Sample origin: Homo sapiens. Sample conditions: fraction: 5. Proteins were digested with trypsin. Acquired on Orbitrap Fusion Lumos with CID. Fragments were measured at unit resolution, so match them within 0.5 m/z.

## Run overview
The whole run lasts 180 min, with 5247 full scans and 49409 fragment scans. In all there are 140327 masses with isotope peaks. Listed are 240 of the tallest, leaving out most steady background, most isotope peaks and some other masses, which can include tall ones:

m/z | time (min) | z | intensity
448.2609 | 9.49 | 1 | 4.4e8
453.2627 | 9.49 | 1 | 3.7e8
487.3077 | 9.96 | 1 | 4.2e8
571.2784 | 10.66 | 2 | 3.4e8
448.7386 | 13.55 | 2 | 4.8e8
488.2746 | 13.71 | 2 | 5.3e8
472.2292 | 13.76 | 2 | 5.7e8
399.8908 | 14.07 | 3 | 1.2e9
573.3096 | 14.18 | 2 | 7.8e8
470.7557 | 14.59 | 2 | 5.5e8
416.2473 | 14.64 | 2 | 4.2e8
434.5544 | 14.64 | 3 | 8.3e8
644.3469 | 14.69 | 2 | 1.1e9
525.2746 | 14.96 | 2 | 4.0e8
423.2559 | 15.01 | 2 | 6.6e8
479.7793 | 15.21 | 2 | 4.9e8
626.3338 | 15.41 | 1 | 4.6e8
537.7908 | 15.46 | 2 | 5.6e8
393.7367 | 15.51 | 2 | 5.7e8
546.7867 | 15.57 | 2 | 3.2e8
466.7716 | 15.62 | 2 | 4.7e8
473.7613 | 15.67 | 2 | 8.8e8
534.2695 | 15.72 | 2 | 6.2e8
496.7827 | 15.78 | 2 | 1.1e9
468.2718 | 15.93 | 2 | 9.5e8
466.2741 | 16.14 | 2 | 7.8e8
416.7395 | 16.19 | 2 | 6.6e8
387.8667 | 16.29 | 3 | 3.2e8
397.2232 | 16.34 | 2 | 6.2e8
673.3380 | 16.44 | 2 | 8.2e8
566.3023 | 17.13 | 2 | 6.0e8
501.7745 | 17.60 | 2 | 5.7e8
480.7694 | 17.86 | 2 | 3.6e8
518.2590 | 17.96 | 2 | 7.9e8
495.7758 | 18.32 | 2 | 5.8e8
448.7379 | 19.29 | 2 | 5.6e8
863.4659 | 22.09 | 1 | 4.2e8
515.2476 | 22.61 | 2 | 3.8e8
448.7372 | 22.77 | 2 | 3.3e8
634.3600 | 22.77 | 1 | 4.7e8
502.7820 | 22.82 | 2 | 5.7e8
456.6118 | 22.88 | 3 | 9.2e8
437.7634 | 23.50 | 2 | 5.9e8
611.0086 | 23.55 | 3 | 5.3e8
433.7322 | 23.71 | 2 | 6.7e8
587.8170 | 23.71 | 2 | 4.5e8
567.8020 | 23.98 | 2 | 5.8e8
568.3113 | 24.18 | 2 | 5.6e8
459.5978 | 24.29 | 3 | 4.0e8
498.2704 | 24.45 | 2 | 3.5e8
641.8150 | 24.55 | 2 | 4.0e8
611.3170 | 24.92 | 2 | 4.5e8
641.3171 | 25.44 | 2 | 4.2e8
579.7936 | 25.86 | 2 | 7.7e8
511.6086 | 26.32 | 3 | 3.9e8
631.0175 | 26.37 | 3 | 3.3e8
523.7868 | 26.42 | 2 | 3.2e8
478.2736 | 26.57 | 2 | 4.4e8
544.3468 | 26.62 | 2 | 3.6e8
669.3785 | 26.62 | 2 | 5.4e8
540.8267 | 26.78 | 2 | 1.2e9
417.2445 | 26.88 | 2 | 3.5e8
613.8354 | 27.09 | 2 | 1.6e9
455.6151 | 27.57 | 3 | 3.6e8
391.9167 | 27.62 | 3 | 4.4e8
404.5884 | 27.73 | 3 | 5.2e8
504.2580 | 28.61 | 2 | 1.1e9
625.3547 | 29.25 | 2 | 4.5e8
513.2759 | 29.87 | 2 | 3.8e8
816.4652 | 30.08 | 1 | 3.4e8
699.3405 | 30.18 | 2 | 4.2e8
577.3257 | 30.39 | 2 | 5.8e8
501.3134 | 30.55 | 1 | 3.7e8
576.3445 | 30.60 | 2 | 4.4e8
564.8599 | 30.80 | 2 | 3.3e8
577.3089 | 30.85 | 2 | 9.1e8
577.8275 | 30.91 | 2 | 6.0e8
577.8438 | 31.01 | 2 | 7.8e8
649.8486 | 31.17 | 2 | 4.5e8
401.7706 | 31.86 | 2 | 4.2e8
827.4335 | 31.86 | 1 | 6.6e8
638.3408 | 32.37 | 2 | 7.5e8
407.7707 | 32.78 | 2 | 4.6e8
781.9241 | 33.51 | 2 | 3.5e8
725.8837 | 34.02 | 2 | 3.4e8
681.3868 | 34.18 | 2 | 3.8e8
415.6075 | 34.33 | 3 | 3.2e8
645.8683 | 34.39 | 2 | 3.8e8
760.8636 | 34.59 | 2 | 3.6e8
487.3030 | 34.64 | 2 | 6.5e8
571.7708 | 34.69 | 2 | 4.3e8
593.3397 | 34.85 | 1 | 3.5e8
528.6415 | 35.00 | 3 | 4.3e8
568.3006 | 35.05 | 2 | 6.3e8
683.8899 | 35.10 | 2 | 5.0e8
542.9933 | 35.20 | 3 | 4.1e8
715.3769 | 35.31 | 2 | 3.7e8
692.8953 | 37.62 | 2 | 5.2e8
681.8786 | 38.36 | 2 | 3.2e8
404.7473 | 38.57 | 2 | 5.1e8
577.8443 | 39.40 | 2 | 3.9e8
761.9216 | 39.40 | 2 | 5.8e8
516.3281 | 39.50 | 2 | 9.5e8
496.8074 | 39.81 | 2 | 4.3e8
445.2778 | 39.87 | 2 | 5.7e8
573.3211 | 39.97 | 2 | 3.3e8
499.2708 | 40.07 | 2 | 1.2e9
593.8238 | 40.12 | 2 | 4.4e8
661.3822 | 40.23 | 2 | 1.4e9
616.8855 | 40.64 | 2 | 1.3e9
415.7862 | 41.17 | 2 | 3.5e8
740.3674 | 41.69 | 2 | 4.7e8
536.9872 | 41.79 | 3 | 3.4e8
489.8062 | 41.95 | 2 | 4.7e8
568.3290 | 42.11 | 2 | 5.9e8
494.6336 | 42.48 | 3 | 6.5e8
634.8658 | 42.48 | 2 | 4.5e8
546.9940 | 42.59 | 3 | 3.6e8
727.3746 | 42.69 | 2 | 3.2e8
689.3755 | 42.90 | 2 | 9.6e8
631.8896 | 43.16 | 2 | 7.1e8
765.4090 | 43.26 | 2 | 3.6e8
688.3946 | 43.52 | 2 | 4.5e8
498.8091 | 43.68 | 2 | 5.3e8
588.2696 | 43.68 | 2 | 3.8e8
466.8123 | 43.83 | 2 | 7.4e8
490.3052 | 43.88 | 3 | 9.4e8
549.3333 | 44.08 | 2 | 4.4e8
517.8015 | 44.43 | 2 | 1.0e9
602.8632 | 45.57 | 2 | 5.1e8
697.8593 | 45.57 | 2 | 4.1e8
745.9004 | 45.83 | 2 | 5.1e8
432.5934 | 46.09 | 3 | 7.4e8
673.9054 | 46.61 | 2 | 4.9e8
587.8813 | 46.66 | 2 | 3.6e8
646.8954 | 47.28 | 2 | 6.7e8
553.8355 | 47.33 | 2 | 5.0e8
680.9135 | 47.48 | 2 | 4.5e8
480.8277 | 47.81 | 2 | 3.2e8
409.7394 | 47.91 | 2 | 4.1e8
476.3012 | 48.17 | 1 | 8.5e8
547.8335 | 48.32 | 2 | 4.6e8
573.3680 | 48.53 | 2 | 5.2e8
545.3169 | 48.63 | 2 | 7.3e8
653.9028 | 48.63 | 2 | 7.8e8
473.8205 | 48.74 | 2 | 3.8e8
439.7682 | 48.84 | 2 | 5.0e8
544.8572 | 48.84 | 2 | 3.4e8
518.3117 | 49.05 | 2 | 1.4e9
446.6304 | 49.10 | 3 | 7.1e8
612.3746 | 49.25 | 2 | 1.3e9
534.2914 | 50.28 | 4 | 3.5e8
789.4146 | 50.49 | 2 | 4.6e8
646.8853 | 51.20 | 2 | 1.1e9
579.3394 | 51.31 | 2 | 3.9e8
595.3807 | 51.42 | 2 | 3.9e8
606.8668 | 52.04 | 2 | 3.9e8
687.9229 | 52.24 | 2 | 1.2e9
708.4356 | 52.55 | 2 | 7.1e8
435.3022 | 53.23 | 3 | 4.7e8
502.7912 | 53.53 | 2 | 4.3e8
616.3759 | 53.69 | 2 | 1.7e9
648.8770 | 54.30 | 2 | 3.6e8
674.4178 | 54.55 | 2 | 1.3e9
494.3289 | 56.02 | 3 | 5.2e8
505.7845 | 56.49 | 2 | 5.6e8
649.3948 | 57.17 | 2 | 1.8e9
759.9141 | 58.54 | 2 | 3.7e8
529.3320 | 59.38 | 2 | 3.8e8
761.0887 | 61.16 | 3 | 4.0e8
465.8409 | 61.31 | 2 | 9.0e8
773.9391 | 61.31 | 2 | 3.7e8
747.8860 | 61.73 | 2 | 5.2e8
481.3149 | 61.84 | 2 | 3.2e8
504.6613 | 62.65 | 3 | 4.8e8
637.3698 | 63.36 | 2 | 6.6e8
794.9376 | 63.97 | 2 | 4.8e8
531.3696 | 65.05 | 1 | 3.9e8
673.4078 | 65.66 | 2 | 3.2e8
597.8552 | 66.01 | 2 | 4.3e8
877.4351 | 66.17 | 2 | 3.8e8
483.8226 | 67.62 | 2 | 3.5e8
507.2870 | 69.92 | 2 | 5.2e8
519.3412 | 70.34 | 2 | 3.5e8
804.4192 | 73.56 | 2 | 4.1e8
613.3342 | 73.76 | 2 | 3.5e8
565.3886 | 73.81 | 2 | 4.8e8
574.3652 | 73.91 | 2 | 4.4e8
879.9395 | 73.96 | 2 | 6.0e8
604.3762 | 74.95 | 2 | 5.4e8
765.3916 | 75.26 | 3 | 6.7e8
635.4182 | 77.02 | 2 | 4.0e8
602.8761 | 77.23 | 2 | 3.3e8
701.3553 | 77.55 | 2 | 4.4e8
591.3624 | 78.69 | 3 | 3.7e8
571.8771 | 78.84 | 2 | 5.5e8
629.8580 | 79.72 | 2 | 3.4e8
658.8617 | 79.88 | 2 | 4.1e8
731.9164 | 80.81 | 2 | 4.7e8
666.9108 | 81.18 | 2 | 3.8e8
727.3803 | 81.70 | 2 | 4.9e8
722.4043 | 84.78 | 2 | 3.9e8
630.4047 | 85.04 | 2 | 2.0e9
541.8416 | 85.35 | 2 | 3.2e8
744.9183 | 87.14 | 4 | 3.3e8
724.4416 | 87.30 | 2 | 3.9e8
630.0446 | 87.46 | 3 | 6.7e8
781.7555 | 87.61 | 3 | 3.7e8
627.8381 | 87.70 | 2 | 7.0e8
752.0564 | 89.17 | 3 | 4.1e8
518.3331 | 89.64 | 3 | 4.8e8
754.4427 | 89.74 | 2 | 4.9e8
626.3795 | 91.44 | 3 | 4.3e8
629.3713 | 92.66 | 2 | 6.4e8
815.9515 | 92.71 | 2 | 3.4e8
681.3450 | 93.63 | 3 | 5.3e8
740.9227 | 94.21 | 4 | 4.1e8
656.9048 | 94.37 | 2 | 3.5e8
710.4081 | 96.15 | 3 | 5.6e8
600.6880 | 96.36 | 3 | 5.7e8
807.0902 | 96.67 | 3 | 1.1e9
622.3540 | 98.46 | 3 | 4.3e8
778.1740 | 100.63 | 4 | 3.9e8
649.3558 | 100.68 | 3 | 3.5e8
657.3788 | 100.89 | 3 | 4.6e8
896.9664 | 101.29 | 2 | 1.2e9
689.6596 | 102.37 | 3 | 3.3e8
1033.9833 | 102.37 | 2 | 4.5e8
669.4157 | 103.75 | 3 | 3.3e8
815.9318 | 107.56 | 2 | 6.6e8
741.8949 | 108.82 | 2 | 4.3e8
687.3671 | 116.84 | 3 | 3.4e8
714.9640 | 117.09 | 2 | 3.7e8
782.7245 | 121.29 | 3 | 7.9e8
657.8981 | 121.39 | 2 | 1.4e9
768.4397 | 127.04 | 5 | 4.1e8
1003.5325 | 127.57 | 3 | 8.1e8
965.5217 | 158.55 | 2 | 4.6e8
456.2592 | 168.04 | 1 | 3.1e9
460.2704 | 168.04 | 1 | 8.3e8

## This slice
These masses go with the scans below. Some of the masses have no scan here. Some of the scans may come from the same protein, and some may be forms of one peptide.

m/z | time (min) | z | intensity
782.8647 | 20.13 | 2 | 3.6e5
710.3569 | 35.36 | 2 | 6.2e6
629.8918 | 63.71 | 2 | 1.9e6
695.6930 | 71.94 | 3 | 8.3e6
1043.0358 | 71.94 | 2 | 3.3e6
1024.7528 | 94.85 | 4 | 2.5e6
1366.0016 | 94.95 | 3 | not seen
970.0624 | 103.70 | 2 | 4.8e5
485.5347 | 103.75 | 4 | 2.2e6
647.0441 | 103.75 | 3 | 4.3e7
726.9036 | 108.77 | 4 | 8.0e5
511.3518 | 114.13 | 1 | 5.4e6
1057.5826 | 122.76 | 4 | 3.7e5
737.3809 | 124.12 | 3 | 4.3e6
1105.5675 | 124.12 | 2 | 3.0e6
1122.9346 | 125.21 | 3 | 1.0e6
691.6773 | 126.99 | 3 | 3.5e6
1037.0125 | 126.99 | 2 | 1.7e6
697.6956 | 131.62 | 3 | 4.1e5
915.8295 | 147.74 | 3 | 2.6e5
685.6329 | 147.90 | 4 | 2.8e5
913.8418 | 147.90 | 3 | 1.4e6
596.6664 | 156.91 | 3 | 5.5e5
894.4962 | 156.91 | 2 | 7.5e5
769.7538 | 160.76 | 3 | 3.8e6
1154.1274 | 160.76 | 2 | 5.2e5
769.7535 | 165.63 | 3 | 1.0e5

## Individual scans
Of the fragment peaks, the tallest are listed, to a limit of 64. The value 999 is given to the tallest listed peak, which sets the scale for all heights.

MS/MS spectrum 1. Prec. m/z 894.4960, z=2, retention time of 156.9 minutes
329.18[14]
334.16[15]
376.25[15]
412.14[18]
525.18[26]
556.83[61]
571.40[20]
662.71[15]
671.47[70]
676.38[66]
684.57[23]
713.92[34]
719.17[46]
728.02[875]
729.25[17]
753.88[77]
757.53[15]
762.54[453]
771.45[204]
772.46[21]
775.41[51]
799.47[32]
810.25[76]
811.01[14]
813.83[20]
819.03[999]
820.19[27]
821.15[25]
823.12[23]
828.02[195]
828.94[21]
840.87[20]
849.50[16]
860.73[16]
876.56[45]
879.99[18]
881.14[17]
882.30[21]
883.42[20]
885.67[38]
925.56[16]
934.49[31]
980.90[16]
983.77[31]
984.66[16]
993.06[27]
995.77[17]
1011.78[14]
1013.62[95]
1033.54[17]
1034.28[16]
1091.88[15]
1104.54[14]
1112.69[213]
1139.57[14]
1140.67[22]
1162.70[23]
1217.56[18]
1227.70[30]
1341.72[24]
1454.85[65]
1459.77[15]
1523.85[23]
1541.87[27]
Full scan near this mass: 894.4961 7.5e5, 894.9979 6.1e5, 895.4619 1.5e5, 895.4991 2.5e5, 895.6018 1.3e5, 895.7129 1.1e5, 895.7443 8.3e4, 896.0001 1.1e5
Candidate: [TMT6plex]-VLELDTLVDNLSID
Confidence: fairly confident
Protein: Serum paraoxonase/arylesterase 2 (PON2, Q15165)
Peak assignments: 334.16 = y3, 676.38 = y6, 775.41 = y7, 571.40 = b3, 684.57 = b4, 799.47 = b5, 1013.62 = b7, 1112.69 = b8, 1227.70 = b9, 1341.72 = b10, 1454.85 = b11, 1541.87 = b12, 1523.85 = b12-H2O, 771.45 = a5, 885.67 = parent-H2O^2

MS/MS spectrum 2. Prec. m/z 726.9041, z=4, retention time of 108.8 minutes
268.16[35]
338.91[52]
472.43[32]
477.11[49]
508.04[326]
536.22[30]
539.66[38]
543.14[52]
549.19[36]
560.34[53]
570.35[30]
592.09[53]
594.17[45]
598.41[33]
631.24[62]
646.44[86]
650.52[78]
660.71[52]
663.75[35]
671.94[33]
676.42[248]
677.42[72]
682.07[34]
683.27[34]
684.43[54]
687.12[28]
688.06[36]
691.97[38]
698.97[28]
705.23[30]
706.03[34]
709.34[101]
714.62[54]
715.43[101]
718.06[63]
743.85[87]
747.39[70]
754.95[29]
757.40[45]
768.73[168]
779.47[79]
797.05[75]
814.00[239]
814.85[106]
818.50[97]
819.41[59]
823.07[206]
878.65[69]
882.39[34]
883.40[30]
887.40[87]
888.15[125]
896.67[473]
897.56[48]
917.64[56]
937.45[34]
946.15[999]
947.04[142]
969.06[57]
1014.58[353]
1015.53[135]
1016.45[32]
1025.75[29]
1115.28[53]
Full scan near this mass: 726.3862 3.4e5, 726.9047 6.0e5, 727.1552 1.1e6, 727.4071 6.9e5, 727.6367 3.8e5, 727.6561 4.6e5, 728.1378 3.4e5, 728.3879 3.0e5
Candidate: [TMT6plex]-NK[TMT6plex]EIQDLEESFVPVAAPLGHPR
Confidence: confident
Protein: Neugrin (NGRN, Q9NPE2)
Peak assignments: 676.42 = y6, 747.39 = y7, 818.50 = y8, 1014.58 = y10, 508.04 = y10^2, 823.07 = b10^2, 896.67 = b11^2, 946.15 = b12^2, 1115.28 = b16^2, 684.43 = b2-NH3, 887.40 = b11-H2O^2, 677.42 = y6 M+1, 819.41 = y8 M+1, 1015.53 = y10 M+1

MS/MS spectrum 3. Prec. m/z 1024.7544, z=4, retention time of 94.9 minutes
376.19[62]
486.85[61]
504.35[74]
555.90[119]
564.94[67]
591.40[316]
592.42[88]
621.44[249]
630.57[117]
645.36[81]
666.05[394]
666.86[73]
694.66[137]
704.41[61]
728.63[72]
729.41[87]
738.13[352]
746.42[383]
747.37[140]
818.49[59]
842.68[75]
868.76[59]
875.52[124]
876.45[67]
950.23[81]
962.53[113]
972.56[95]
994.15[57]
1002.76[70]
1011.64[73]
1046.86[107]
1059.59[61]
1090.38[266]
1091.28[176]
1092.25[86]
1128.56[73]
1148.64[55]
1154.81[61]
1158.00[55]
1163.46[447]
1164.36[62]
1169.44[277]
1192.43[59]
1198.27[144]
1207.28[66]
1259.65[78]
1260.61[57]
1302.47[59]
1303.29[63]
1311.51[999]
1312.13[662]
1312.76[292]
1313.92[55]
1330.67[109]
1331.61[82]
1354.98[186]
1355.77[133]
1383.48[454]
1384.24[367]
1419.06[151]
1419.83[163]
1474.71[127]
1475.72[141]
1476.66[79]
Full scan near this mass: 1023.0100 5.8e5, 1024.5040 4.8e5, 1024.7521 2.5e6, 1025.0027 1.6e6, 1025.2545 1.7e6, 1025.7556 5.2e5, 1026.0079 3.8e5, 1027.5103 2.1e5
Candidate: [TMT6plex]-SAQETPESSLAGSPDTESPVLVNDYEAESGNISQK[TMT6plex] with an M+1 precursor
Confidence: fairly confident
Protein: Pericentriolar material 1 protein (PCM1, Q15154)
Peak assignments: 376.19 = y1, 504.35 = y2, 591.40 = y3, 704.41 = y4, 818.49 = y5, 875.52 = y6, 962.53 = y7, 1046.86 = y17^2, 1090.38 = y18^2, 1154.81 = y19^2, 1311.51 = y22^2, 1354.98 = y23^2, 1383.48 = y24^2, 1419.06 = y25^2, 1475.72 = y26^2, 645.36 = b4, 746.42 = b5, 972.56 = b7, 1059.59 = b8, 1259.65 = b10, 630.57 = b10^2, 1330.67 = b11, 666.05 = b11^2, 1474.71 = b13, 738.13 = b13^2, 729.41 = b5-NH3, 1128.56 = b9-H2O, 950.23 = b17-H2O^2, 1312.13 = b24-H2O^2, 592.42 = y3 M+1, 747.37 = b5 M+1, 876.45 = y6 M+1, 1260.61 = b10 M+1, 1331.61 = b11 M+1

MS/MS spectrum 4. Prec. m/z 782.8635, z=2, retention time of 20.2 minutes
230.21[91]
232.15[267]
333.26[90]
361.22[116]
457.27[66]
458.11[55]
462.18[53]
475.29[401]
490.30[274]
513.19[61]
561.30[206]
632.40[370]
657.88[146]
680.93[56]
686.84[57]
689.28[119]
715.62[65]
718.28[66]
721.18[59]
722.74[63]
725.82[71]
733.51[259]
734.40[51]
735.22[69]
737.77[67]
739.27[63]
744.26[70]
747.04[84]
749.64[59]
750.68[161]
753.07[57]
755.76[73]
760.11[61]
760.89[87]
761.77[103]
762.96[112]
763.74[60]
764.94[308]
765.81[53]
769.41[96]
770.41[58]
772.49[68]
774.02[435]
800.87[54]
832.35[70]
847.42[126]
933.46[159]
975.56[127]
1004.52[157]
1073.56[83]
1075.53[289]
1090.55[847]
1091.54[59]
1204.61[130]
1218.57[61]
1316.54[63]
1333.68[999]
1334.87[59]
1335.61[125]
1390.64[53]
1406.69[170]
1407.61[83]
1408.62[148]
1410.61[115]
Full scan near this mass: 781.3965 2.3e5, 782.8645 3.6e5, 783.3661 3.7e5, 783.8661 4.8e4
Candidate: [TMT6plex]-MEAATNQDQDGR
Confidence: confident
Protein: Volume-regulated anion channel subunit LRRC8D (LRRC8D, Q7L1W4)
Peak assignments: 232.15 = y2, 475.29 = y4, 718.28 = y6, 832.35 = y7, 933.46 = y8, 1004.52 = y9, 1075.53 = y10, 1204.61 = y11, 361.22 = b1, 490.30 = b2, 561.30 = b3, 632.40 = b4, 733.51 = b5, 847.42 = b6, 975.56 = b7, 1090.55 = b8, 1218.57 = b9, 1333.68 = b10, 1390.64 = b11, 457.27 = y4-H2O, 1073.56 = b8-NH3, 1316.54 = b10-NH3, 333.26 = a1, 462.18 = a2, 774.02 = parent-H2O^2, 734.40 = b5 M+1, 1091.54 = b8 M+1, 1334.87 = b10 M+1

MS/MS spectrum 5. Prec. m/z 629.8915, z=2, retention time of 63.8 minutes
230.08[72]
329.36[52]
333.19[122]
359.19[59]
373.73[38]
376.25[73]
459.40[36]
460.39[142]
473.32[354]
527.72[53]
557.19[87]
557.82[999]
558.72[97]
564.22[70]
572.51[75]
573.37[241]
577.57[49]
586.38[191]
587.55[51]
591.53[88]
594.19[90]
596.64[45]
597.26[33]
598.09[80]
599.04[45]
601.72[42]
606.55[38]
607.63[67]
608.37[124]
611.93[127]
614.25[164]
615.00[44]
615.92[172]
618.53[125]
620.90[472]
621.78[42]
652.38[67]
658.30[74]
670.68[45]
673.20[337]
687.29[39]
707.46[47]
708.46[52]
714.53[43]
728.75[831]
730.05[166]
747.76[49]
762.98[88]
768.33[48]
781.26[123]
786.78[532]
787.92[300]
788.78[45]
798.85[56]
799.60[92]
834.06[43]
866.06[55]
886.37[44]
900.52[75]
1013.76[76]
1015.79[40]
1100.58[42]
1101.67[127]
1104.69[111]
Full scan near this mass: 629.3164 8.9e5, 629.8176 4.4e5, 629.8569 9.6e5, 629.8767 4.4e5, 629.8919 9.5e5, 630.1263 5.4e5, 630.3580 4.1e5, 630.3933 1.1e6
Candidate: [TMT6plex]-ENISLPK[TMT6plex]
Confidence: fairly confident
Also possible: [TMT6plex]-ENISIPK[TMT6plex], doubtful
Protein: Microtubule-actin cross-linking factor 1, isoforms 1/2/3/4/5 (MACF1, Q9UPN3) (or a close relative)
Peak assignments for the first candidate: 376.25 = y1, 786.78 = y5, 900.52 = y6, 473.32 = y2 or b2, 586.38 = b3 or y3, 673.20 = b4 or y4, 620.90 = parent-H2O^2, 787.92 = y5 M+1

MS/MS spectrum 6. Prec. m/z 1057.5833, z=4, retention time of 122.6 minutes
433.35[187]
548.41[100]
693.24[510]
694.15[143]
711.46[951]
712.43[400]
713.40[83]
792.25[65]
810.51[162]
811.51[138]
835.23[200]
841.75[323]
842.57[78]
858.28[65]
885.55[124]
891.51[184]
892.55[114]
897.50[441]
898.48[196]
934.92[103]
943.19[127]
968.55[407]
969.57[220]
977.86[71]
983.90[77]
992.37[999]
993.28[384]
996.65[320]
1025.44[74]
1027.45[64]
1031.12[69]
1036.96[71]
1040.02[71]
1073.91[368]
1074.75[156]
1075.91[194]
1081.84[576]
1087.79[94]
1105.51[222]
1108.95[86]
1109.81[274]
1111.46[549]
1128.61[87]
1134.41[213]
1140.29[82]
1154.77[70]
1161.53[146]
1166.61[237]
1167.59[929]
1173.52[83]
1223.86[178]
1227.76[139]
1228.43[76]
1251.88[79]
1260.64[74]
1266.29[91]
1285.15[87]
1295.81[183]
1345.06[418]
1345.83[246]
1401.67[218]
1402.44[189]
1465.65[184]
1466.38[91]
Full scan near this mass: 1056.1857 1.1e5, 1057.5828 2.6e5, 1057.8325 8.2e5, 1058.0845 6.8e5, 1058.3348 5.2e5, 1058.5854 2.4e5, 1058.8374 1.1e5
Candidate: [TMT6plex]-IQNILSEK[TMT6plex]PTVTTVYANNGSVLQGSSVASVYDGK[TMT6plex]
Confidence: confident
Protein: Serum paraoxonase/arylesterase 2 (PON2, Q15165)
Peak assignments: 433.35 = y2, 548.41 = y3, 711.46 = y4, 810.51 = y5, 897.50 = y6, 968.55 = y7, 1154.77 = y9, 1027.45 = b7, 693.24 = b8^2, 841.75 = b11^2, 992.37 = b14^2, 1073.91 = b15^2, 1166.61 = b17^2, 1251.88 = b19^2, 1345.06 = b21^2, 1401.67 = b22^2, 1465.65 = b23^2, 712.43 = y4 M+1, 969.57 = y7 M+1

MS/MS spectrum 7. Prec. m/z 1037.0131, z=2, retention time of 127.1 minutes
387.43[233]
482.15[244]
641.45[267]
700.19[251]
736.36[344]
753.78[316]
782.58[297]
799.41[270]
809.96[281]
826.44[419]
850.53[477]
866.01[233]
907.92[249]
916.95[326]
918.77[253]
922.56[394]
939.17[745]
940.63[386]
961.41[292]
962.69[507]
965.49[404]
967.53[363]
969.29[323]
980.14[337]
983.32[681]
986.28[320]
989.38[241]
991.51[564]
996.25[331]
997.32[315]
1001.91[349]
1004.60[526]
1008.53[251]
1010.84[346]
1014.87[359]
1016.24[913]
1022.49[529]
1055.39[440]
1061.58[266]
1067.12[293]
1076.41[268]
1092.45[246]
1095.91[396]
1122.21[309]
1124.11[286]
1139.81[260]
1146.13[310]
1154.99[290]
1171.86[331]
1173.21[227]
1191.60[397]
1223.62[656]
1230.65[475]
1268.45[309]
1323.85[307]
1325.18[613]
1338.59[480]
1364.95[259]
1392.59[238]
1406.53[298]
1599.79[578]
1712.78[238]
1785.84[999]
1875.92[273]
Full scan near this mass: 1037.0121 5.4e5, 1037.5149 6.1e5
Candidate: [TMT6plex]-MLSSSDAITQEFMDLR
Confidence: fairly confident
Protein: Microtubule-actin cross-linking factor 1, isoforms 1/2/3/4/5 (MACF1, Q9UPN3)
Peak assignments: 1223.62 = y10, 1338.59 = y11, 1599.79 = y14, 1712.78 = y15, 850.53 = b6, 1392.59 = b11, 1785.84 = b14

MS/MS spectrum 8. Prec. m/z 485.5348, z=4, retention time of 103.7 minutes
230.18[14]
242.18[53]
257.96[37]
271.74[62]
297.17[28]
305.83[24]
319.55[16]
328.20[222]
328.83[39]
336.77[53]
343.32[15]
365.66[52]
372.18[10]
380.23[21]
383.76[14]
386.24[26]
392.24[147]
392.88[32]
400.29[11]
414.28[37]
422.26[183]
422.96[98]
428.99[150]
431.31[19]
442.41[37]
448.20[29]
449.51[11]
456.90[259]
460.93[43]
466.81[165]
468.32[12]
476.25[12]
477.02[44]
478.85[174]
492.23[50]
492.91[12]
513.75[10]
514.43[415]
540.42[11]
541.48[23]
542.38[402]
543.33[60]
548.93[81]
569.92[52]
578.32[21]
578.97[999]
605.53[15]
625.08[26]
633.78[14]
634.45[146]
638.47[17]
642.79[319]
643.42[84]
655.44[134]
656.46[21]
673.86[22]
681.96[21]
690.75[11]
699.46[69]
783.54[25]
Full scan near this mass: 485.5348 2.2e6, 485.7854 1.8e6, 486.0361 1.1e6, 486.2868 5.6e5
Candidate: [TMT6plex]-IAQLQEALLHC[Carbamidomethyl]GK[TMT6plex]
Confidence: confident
Protein: Microtubule-actin cross-linking factor 1, isoforms 1/2/3/4/5 (MACF1, Q9UPN3)
Peak assignments: 422.26 = y5^2, 478.85 = y6^2, 578.97 = y8^2, 642.79 = y9^2, 428.99 = y9^3, 699.46 = y10^2, 466.81 = y10^3, 414.28 = b2, 542.38 = b3, 655.44 = b4, 328.20 = b4^2, 783.54 = b5, 392.24 = b5^2, 456.90 = b6^2, 548.93 = b8^2, 673.86 = b10^2, 514.43 = y7^2 or a3, 543.33 = b3 M+1, 656.46 = b4 M+1

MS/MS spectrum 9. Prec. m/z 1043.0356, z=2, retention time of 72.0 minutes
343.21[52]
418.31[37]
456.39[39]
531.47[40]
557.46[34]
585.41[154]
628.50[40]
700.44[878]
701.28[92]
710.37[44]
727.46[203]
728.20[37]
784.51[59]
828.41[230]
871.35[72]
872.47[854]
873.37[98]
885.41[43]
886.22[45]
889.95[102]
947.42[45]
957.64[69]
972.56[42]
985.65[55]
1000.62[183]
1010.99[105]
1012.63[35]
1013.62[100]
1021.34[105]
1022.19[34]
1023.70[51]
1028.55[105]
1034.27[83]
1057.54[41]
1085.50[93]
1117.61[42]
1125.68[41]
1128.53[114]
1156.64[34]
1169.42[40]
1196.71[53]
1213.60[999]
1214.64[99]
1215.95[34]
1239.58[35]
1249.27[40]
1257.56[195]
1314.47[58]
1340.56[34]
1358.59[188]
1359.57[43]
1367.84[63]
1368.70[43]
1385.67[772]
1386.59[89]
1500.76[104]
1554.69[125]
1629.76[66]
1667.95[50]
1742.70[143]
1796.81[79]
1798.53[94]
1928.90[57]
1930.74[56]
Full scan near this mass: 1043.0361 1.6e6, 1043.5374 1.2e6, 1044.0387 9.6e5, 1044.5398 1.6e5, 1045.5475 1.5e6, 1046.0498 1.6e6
Candidate: [TMT6plex]-IIEDGDGAGAETPVIENR
Confidence: confident
Protein: a variant or close relative of Pericentriolar material 1 protein (PCM1, Q15154)
Peak assignments: 418.31 = y3, 531.47 = y4, 727.46 = y6, 828.41 = y7, 957.64 = y8, 1028.55 = y9, 1085.50 = y10, 1156.64 = y11, 1213.60 = y12, 1385.67 = y14, 1500.76 = y15, 1629.76 = y16, 1742.70 = y17, 343.21 = b1, 456.39 = b2, 585.41 = b3, 700.44 = b4, 872.47 = b6, 1000.62 = b8, 1057.54 = b9, 1128.53 = b10, 1257.56 = b11, 1358.59 = b12, 1554.69 = b14, 1667.95 = b15, 1796.81 = b16, 710.37 = y6-NH3, 1196.71 = y12-NH3, 1239.58 = b11-H2O, 1340.56 = b12-H2O, 557.46 = a3, 972.56 = a8, 1034.27 = parent-H2O^2, 701.28 = b4 M+1, 873.37 = b6 M+1, 1214.64 = y12 M+1, 1359.57 = b12 M+1, 1386.59 = y14 M+1

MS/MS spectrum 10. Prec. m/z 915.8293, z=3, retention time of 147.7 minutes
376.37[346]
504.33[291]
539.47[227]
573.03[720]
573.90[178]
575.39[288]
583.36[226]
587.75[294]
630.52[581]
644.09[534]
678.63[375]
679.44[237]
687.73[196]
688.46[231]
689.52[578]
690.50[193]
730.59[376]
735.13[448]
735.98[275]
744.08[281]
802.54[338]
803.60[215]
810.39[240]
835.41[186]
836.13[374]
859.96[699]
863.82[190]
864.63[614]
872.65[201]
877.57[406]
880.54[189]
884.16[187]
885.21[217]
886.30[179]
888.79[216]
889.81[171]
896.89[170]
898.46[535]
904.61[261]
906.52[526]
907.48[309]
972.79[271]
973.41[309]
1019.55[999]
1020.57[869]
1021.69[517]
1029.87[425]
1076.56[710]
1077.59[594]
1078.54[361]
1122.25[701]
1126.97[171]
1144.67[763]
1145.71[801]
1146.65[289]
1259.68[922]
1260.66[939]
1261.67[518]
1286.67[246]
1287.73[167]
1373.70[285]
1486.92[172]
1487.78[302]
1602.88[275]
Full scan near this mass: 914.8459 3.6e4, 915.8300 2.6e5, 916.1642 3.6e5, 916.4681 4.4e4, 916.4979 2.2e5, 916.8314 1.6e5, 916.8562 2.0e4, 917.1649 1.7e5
Candidate: [TMT6plex]-ELMM[Oxidation]GVLGPLSIDPNMLNAQK[TMT6plex]
Confidence: tentative
Also possible: [TMT6plex]-ELM[Oxidation]MGVLGPLSIDPNMLNAQK[TMT6plex], tentative
Protein: Microtubule-actin cross-linking factor 1, isoforms 1/2/3/4/5 (MACF1, Q9UPN3)
Peak assignments for the first candidate: 376.37 = y1, 504.33 = y2, 575.39 = y3, 689.52 = y4, 802.54 = y5, 1144.67 = y8, 573.03 = y8^2, 1259.68 = y9, 630.52 = y9^2, 730.59 = y11^2, 835.41 = y13^2, 863.82 = y14^2, 906.52 = b6, 1019.55 = b7, 1076.56 = b8, 1286.67 = b10, 644.09 = b10^2, 1373.70 = b11, 687.73 = b11^2, 1486.92 = b12, 744.08 = b12^2, 972.79 = b16^2, 735.13 = b12-H2O^2, 690.50 = y4 M+1, 803.60 = y5 M+1, 907.48 = b6 M+1, 1077.59 = b8 M+1, 1287.73 = b10 M+1

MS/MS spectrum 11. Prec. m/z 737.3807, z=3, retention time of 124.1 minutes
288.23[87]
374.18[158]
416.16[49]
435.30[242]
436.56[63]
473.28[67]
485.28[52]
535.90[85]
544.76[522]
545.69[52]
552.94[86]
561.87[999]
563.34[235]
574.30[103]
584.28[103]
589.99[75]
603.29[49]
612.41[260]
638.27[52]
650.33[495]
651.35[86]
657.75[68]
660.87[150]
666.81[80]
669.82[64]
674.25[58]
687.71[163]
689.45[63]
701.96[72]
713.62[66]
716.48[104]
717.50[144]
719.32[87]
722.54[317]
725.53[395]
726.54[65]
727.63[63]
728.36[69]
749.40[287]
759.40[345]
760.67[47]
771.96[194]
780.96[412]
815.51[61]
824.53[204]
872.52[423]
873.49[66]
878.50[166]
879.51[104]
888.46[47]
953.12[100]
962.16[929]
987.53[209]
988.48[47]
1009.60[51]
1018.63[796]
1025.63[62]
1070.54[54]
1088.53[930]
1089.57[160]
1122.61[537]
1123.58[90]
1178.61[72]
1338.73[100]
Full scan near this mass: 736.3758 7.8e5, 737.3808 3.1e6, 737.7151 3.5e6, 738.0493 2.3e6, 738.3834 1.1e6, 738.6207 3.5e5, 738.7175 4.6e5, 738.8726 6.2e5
Candidate: [TMT6plex]-SVGNGDIDTPFEVSQFLR
Confidence: confident
Protein: Translin-associated protein X (TSNAX, Q99598)
Peak assignments: 288.23 = y2, 435.30 = y3, 563.34 = y4, 650.33 = y5, 749.40 = y6, 878.50 = y7, 1025.63 = y8, 1122.61 = y9, 561.87 = y9^2, 612.41 = y10^2, 1338.73 = y11, 669.82 = y11^2, 416.16 = b2, 473.28 = b3, 759.40 = b6, 872.52 = b7, 987.53 = b8, 1088.53 = b9, 544.76 = b9^2, 666.81 = b11^2, 780.96 = b13^2, 824.53 = b14^2, 888.46 = b15^2, 962.16 = b16^2, 1018.63 = b17^2, 552.94 = y9-H2O^2, 603.29 = y10-H2O^2, 660.87 = y11-H2O^2, 717.50 = y12-H2O^2, 1070.54 = b9-H2O, 535.90 = b9-H2O^2, 584.28 = b10-H2O^2, 657.75 = b11-H2O^2, 722.54 = b12-H2O^2, 771.96 = b13-H2O^2, 815.51 = b14-H2O^2, 953.12 = b16-H2O^2, 1009.60 = b17-H2O^2, 651.35 = y5 M+1, 873.49 = b7 M+1, 879.51 = y7 M+1, 988.48 = b8 M+1, 1089.57 = b9 M+1, 1123.58 = y9 M+1

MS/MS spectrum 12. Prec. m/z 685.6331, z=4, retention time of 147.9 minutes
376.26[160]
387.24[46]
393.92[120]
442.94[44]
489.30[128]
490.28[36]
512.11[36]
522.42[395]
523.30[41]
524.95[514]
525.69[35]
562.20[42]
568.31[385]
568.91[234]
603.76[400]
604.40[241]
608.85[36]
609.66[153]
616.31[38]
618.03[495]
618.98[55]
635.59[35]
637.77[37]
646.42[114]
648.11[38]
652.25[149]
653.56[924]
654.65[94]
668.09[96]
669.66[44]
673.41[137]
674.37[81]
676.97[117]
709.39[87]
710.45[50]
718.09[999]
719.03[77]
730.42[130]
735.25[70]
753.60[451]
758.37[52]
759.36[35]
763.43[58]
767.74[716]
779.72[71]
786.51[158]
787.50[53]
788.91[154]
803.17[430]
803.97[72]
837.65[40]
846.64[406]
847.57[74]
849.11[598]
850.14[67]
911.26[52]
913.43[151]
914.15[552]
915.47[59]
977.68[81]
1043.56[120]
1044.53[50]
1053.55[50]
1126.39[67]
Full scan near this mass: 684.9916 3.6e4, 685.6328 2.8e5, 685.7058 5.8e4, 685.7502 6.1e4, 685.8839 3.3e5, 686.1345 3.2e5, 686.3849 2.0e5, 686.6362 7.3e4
Candidate: [TMT6plex]-AITTGLQEYVEAVSFQHFIK[TMT6plex]
Confidence: confident
Protein: Translin-associated protein X (TSNAX, Q99598)
Peak assignments: 376.26 = y1, 489.30 = y2, 387.24 = y4^2, 524.95 = y6^2, 568.31 = y7^2, 618.03 = y8^2, 767.74 = y11^2, 849.11 = y12^2, 913.43 = y13^2, 609.66 = y13^3, 977.68 = y14^2, 652.25 = y14^3, 616.31 = b4, 673.41 = b5, 786.51 = b6, 393.92 = b6^2, 1043.56 = b8, 522.42 = b8^2, 653.56 = b10^2, 753.60 = b12^2, 803.17 = b13^2, 846.64 = b14^2, 1053.55 = y16-H2O^2, 718.09 = y10^2 or b11^2, 490.28 = y2 M+1, 787.50 = b6 M+1, 1044.53 = b8 M+1

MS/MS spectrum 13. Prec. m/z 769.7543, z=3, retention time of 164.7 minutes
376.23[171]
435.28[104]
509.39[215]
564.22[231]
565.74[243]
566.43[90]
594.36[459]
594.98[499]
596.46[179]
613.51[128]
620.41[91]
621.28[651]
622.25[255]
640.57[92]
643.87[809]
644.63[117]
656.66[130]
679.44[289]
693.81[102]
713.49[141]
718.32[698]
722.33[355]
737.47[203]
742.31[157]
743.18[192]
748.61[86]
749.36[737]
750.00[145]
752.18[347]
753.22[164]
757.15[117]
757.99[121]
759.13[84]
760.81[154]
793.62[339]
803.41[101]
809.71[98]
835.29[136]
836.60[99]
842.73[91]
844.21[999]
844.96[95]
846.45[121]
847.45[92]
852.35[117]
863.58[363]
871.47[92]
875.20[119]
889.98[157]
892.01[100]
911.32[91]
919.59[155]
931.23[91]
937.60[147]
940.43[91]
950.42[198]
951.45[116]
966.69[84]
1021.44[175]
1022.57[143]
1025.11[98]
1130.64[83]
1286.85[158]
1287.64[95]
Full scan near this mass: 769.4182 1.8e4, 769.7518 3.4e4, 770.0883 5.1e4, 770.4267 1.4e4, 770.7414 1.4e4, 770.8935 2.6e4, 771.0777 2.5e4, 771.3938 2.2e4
Candidate: [TMT6plex]-VTPVDYLLGVADLTGELM[Oxidation]R
Confidence: fairly confident
Protein: Translin-associated protein X (TSNAX, Q99598)
Peak assignments: 435.28 = y3, 564.22 = y4, 621.28 = y5, 722.33 = y6, 950.42 = y8, 1021.44 = y9, 1130.64 = b8, 594.36 = b9^2, 1286.85 = b10, 643.87 = b10^2, 679.44 = b11^2, 793.62 = b13^2, 844.21 = b14^2, 863.58 = b15-H2O^2, 509.39 = b3-H2O or b7^2, 622.25 = y5 M+1, 951.45 = y8 M+1, 1022.57 = y9 M+1

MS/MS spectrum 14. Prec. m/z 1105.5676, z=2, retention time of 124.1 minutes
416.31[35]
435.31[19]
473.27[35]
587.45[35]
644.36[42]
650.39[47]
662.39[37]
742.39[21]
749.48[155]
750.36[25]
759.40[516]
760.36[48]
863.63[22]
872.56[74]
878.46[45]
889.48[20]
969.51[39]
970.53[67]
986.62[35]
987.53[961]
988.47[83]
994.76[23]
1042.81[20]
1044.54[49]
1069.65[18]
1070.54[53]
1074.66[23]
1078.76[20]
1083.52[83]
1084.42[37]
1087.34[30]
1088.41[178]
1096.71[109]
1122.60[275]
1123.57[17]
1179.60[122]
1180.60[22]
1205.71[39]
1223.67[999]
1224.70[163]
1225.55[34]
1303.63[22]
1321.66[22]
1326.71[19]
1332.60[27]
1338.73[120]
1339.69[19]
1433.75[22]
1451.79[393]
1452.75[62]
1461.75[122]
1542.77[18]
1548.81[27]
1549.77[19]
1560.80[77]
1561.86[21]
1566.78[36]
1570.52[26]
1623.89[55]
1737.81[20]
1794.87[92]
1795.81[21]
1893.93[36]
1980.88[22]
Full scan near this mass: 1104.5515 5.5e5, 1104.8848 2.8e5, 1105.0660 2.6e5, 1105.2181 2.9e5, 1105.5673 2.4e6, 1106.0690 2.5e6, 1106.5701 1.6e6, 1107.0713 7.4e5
Same neutral mass as scan 11, in a different charge state and at about the same time. Shared peaks include scan 11's b8, b9, y3, y5, y6, y7, y9 and y11.
Candidate: [TMT6plex]-SVGNGDIDTPFEVSQFLR
Confidence: confident
Protein: Translin-associated protein X (TSNAX, Q99598)
Peak assignments: 435.31 = y3, 650.39 = y5, 749.48 = y6, 878.46 = y7, 1122.60 = y9, 1223.67 = y10, 1338.73 = y11, 1451.79 = y12, 1566.78 = y13, 1623.89 = y14, 1794.87 = y16, 1893.93 = y17, 416.31 = b2, 473.27 = b3, 587.45 = b4, 644.36 = b5, 759.40 = b6, 872.56 = b7, 987.53 = b8, 1088.41 = b9, 1332.60 = b11, 1461.75 = b12, 1560.80 = b13, 1205.71 = y10-H2O, 1321.66 = y11-NH3, 1548.81 = y13-H2O, 742.39 = b6-NH3, 969.51 = b8-H2O, 970.53 = b8-NH3, 1070.54 = b9-H2O, 1542.77 = b13-H2O, 1096.71 = parent-H2O^2, 750.36 = y6 M+1, 760.36 = b6 M+1, 988.47 = b8 M+1, 1123.57 = y9 M+1, 1224.70 = y10 M+1, 1339.69 = y11 M+1, 1452.75 = y12 M+1, 1561.86 = b13 M+1, 1795.81 = y16 M+1

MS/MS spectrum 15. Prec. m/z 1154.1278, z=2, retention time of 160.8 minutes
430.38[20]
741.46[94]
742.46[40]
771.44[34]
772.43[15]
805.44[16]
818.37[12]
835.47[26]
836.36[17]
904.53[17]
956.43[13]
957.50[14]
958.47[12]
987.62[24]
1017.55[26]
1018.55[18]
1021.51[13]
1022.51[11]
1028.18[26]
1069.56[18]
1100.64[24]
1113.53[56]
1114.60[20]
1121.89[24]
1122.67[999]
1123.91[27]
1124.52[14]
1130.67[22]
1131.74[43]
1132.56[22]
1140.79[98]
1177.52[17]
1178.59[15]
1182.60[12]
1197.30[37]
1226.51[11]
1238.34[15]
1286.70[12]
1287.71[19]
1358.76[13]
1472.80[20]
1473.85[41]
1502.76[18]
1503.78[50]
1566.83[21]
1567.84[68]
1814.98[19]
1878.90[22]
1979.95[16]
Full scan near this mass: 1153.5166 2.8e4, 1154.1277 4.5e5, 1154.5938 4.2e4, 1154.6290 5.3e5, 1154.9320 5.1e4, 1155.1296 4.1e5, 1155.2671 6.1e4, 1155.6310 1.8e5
Candidate: [TMT6plex]-VTPVDYLLGVADLTGELM[Oxidation]R
Confidence: fairly confident
Protein: Translin-associated protein X (TSNAX, Q99598)
Peak assignments: 835.47 = y7, 1566.83 = y14, 430.38 = b2, 741.46 = b5, 904.53 = b6, 1017.55 = b7, 1130.67 = b8, 1472.80 = b12, 1567.84 = b13-H2O, 742.46 = b5 M+1, 836.36 = y7 M+1, 1018.55 = b7 M+1

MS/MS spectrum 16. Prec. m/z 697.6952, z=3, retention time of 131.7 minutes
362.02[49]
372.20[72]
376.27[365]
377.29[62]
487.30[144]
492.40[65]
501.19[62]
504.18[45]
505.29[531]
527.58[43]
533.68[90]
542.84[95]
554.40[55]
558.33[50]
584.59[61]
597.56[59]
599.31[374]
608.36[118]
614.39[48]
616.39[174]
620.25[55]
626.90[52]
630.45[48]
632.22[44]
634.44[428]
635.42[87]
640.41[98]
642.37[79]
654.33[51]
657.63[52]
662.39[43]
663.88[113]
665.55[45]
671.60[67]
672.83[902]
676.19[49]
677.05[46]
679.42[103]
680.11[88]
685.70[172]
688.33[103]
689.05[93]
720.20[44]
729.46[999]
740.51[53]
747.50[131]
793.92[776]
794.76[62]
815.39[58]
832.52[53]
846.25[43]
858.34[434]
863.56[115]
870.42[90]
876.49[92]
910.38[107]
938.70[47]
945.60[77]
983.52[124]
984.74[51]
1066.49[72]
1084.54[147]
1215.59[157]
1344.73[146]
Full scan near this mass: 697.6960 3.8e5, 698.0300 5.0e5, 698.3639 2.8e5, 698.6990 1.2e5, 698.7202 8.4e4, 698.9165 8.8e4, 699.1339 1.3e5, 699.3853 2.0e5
Candidate: [TMT6plex]-NYFSELTMELEEK[TMT6plex]
Confidence: confident
Protein: Microtubule-actin cross-linking factor 1, isoforms 1/2/3/4/5 (MACF1, Q9UPN3)
Peak assignments: 376.27 = y1, 505.29 = y2, 634.44 = y3, 747.50 = y4, 876.49 = y5, 504.18 = y6^2, 654.33 = b3, 870.42 = b5, 983.52 = b6, 492.40 = b6^2, 1084.54 = b7, 542.84 = b7^2, 1215.59 = b8, 608.36 = b8^2, 1344.73 = b9, 672.83 = b9^2, 729.46 = b10^2, 793.92 = b11^2, 858.34 = b12^2, 487.30 = y2-H2O, 616.39 = y3-H2O, 599.31 = b8-H2O^2, 663.88 = b9-H2O^2, 377.29 = y1 M+1, 635.42 = y3 M+1

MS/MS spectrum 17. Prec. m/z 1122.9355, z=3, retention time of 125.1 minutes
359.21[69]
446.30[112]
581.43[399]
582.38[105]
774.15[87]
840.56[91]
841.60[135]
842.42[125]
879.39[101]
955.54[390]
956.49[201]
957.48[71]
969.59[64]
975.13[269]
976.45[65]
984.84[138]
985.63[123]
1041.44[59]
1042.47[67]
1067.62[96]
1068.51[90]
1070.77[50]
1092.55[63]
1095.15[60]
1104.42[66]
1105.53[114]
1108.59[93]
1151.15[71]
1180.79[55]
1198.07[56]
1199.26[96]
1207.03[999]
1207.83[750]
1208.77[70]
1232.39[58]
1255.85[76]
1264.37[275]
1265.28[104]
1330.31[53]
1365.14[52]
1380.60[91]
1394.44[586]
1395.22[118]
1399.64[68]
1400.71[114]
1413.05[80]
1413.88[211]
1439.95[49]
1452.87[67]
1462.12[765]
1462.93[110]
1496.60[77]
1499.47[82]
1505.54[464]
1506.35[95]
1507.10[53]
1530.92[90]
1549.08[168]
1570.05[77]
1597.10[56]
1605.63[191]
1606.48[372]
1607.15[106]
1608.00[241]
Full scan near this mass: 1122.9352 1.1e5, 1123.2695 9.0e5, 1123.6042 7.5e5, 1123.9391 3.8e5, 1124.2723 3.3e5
Candidate: [TMT6plex]-ESPPTVDSTQQPNPLPLRLPEMEPLVPR
Confidence: confident
Protein: Pericentriolar material 1 protein (PCM1, Q15154)
Peak assignments: 581.43 = y5, 841.60 = y7, 1067.62 = y9, 1180.79 = y10, 774.15 = y13^2, 879.39 = y15^2, 984.84 = y17^2, 1207.03 = y21^2, 1264.37 = y22^2, 1413.05 = y25^2, 359.21 = b1, 446.30 = b2, 840.56 = b6, 955.54 = b7, 1042.47 = b8, 1399.64 = b11, 1199.26 = b20^2, 1597.10 = b27^2, 582.38 = y5 M+1, 956.49 = b7 M+1

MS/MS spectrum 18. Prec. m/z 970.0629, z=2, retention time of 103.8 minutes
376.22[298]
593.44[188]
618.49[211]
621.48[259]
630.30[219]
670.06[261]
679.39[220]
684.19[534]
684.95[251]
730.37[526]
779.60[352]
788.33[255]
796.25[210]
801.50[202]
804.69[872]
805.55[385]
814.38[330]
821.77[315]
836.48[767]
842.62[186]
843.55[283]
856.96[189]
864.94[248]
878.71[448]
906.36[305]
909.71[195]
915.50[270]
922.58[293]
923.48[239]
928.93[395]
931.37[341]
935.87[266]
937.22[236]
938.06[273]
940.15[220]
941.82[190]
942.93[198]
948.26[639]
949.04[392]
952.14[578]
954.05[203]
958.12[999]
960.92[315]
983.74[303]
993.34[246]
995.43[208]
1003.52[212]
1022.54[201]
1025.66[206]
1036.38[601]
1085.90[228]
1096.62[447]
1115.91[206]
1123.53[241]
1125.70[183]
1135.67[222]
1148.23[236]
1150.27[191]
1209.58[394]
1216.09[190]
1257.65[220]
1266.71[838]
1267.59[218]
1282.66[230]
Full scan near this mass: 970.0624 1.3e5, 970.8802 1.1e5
Candidate: [TMT6plex]-IAQLQEALLHC[Carbamidomethyl]GK[TMT6plex]
Confidence: fairly confident
Protein: Microtubule-actin cross-linking factor 1, isoforms 1/2/3/4/5 (MACF1, Q9UPN3)
Peak assignments: 376.22 = y1, 593.44 = y3, 730.37 = y4, 843.55 = y5, 983.74 = b7, 1096.62 = b8, 1209.58 = b9, 960.92 = parent-H2O^2

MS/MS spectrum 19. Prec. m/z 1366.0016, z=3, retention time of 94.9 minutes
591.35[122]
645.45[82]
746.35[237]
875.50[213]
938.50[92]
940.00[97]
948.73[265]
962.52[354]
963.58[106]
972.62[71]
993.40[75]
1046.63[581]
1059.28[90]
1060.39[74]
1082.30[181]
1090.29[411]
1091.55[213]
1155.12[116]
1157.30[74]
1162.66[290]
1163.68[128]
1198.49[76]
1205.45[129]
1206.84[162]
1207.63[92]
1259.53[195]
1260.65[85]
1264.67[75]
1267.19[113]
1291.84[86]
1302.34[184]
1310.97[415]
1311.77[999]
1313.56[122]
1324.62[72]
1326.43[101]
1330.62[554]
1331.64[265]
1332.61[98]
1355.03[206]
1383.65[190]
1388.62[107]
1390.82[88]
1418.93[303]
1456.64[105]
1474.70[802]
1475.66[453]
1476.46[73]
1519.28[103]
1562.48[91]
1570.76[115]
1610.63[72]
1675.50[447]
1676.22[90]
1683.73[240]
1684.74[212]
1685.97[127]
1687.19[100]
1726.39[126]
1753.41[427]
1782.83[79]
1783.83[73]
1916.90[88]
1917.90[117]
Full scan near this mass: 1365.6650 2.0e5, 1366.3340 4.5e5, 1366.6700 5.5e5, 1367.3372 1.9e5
Candidate: [TMT6plex]-SAQETPESSLAGSPDTESPVLVN[Deamidated]DYEAESGNISQK[TMT6plex]
Confidence: tentative
Also possible: [TMT6plex]-SAQETPESSLAGSPDTESPVLVNDYEAESGNISQK[TMT6plex] with an M+1 precursor, doubtful
Protein: Pericentriolar material 1 protein (PCM1, Q15154), if the peptide is right
Peak assignments for the first candidate: 591.35 = y3, 875.50 = y6, 962.52 = y7, 1091.55 = y8, 1162.66 = y9, 1684.74 = y13, 1783.83 = y14, 1090.29 = y18^2, 1155.12 = y19^2, 1205.45 = y20^2, 1311.77 = y22^2, 1355.03 = y23^2, 1383.65 = y24^2, 1418.93 = y25^2, 1519.28 = y27^2, 1675.50 = y30^2, 1726.39 = y31^2, 645.45 = b4, 746.35 = b5, 972.62 = b7, 1259.53 = b10, 1330.62 = b11, 1474.70 = b13, 1916.90 = b17, 1157.30 = b21^2, 1206.84 = b22^2, 1753.41 = b32^2, 1782.83 = y32-NH3^2, 1313.56 = b11-NH3, 1456.64 = b13-H2O, 993.40 = b18-H2O^2, 963.58 = y7 M+1, 1163.68 = y9 M+1, 1260.65 = b10 M+1, 1331.64 = b11 M+1, 1917.90 = b17 M+1

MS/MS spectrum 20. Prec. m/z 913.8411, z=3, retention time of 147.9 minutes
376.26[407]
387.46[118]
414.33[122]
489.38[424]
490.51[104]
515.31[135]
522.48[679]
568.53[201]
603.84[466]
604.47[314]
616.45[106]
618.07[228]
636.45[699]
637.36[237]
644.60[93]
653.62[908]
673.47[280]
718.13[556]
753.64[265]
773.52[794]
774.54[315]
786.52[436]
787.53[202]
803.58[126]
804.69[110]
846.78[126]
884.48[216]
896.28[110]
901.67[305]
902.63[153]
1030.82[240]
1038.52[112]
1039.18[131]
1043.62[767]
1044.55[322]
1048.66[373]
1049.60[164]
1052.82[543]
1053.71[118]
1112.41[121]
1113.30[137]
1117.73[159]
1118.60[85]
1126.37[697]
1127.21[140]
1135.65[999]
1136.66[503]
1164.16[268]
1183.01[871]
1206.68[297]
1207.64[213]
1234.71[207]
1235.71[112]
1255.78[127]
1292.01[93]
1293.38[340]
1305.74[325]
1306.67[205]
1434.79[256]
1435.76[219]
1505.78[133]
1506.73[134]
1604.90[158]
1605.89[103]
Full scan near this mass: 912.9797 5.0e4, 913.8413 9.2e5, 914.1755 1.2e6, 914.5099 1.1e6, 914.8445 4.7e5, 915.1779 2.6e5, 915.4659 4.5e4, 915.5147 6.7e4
Same neutral mass as scan 12, at another charge and at about the same time. The peaks in common include that scan's b10^2, b12^2, b14^2, y1, y2, y4^2, y7^2 and y8^2.
Candidate: [TMT6plex]-AITTGLQEYVEAVSFQHFIK[TMT6plex]
Confidence: confident
Protein: Translin-associated protein X (TSNAX, Q99598)
Peak assignments: 376.26 = y1, 489.38 = y2, 636.45 = y3, 773.52 = y4, 387.46 = y4^2, 901.67 = y5, 1048.66 = y6, 1135.65 = y7, 568.53 = y7^2, 1234.71 = y8, 618.07 = y8^2, 1113.30 = y17^2, 414.33 = b2, 515.31 = b3, 616.45 = b4, 673.47 = b5, 786.52 = b6, 1043.62 = b8, 522.48 = b8^2, 1206.68 = b9, 653.62 = b10^2, 1505.78 = b12, 753.64 = b12^2, 1604.90 = b13, 846.78 = b14^2, 1052.82 = b17^2, 1126.37 = b18^2, 1183.01 = b19^2, 884.48 = y5-NH3, 644.60 = b10-H2O^2 or y9-H2O^2, 718.13 = y10^2 or b11^2, 1305.74 = y9 or b10, 1434.79 = y10 or b11, 490.51 = y2 M+1, 637.36 = y3 M+1, 774.54 = y4 M+1, 787.53 = b6 M+1, 902.63 = y5 M+1, 1044.55 = b8 M+1, 1049.60 = y6 M+1, 1136.66 = y7 M+1, 1207.64 = b9 M+1, 1235.71 = y8 M+1, 1506.73 = b12 M+1, 1605.89 = b13 M+1

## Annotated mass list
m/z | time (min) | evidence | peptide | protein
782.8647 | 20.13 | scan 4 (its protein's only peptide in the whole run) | [TMT6plex]-MEAATNQDQDGR | LRRC8D (rests on one peptide)
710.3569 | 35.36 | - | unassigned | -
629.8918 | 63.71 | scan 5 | [TMT6plex]-ENISLPK[TMT6plex] | MACF1 (or a close relative)
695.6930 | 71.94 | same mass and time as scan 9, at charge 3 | [TMT6plex]-IIEDGDGAGAETPVIENR | a variant or close relative of PCM1
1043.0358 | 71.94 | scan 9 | [TMT6plex]-IIEDGDGAGAETPVIENR | a variant or close relative of PCM1
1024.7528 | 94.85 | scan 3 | [TMT6plex]-SAQETPESSLAGSPDTESPVLVNDYEAESGNISQK[TMT6plex] with an M+1 precursor | PCM1
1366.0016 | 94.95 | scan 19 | [TMT6plex]-SAQETPESSLAGSPDTESPVLVN[Deamidated]DYEAESGNISQK[TMT6plex] (only a guess) | PCM1, if the peptide is right
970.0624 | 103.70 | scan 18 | [TMT6plex]-IAQLQEALLHC[Carbamidomethyl]GK[TMT6plex] | MACF1
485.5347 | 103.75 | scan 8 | [TMT6plex]-IAQLQEALLHC[Carbamidomethyl]GK[TMT6plex] | MACF1
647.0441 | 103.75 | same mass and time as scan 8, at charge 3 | [TMT6plex]-IAQLQEALLHC[Carbamidomethyl]GK[TMT6plex] | MACF1
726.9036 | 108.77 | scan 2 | [TMT6plex]-NK[TMT6plex]EIQDLEESFVPVAAPLGHPR | NGRN
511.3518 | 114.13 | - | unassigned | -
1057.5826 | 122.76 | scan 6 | [TMT6plex]-IQNILSEK[TMT6plex]PTVTTVYANNGSVLQGSSVASVYDGK[TMT6plex] | PON2
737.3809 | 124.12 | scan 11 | [TMT6plex]-SVGNGDIDTPFEVSQFLR | TSNAX
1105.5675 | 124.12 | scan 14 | [TMT6plex]-SVGNGDIDTPFEVSQFLR | TSNAX
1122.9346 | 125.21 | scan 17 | [TMT6plex]-ESPPTVDSTQQPNPLPLRLPEMEPLVPR | PCM1
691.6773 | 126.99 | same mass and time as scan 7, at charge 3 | [TMT6plex]-MLSSSDAITQEFMDLR | MACF1
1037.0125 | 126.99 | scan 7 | [TMT6plex]-MLSSSDAITQEFMDLR | MACF1
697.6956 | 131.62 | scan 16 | [TMT6plex]-NYFSELTMELEEK[TMT6plex] | MACF1
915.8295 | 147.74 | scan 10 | [TMT6plex]-ELMM[Oxidation]GVLGPLSIDPNMLNAQK[TMT6plex] (site uncertain) | MACF1
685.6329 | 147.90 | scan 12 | [TMT6plex]-AITTGLQEYVEAVSFQHFIK[TMT6plex] | TSNAX
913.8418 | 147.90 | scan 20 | [TMT6plex]-AITTGLQEYVEAVSFQHFIK[TMT6plex] | TSNAX
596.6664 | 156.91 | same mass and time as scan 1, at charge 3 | [TMT6plex]-VLELDTLVDNLSID | PON2
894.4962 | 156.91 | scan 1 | [TMT6plex]-VLELDTLVDNLSID | PON2
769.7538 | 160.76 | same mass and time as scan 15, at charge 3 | [TMT6plex]-VTPVDYLLGVADLTGELM[Oxidation]R | TSNAX
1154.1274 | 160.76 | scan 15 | [TMT6plex]-VTPVDYLLGVADLTGELM[Oxidation]R | TSNAX
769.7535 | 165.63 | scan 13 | [TMT6plex]-VTPVDYLLGVADLTGELM[Oxidation]R | TSNAX

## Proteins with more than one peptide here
- Scans 1 and 6: 2 peptides of Serum paraoxonase/arylesterase 2 (PON2, Q15165). These scans cover residues 260-273 and 306-339 of its 354 residues.
- Scans 3, 9 and 17: 3 peptides of Pericentriolar material 1 protein (PCM1, Q15154) or of its close relatives. Scan 19 may belong here too.
- Scans 5, 7, 8, 10, 16 and 18: 5 peptides of Microtubule-actin cross-linking factor 1, isoforms 1/2/3/4/5 (MACF1, Q9UPN3). These scans cover residues 720-732, 1374-1389, 2558-2564, 4597-4617 and 5336-5348 of its 7388 residues. 1 of the peptides could also come from a close relative.
- Scans 11, 12, 13, 14, 15 and 20: 3 peptides of Translin-associated protein X (TSNAX, Q99598). These scans cover residues 119-138, 182-200 and 205-222 of its 290 residues.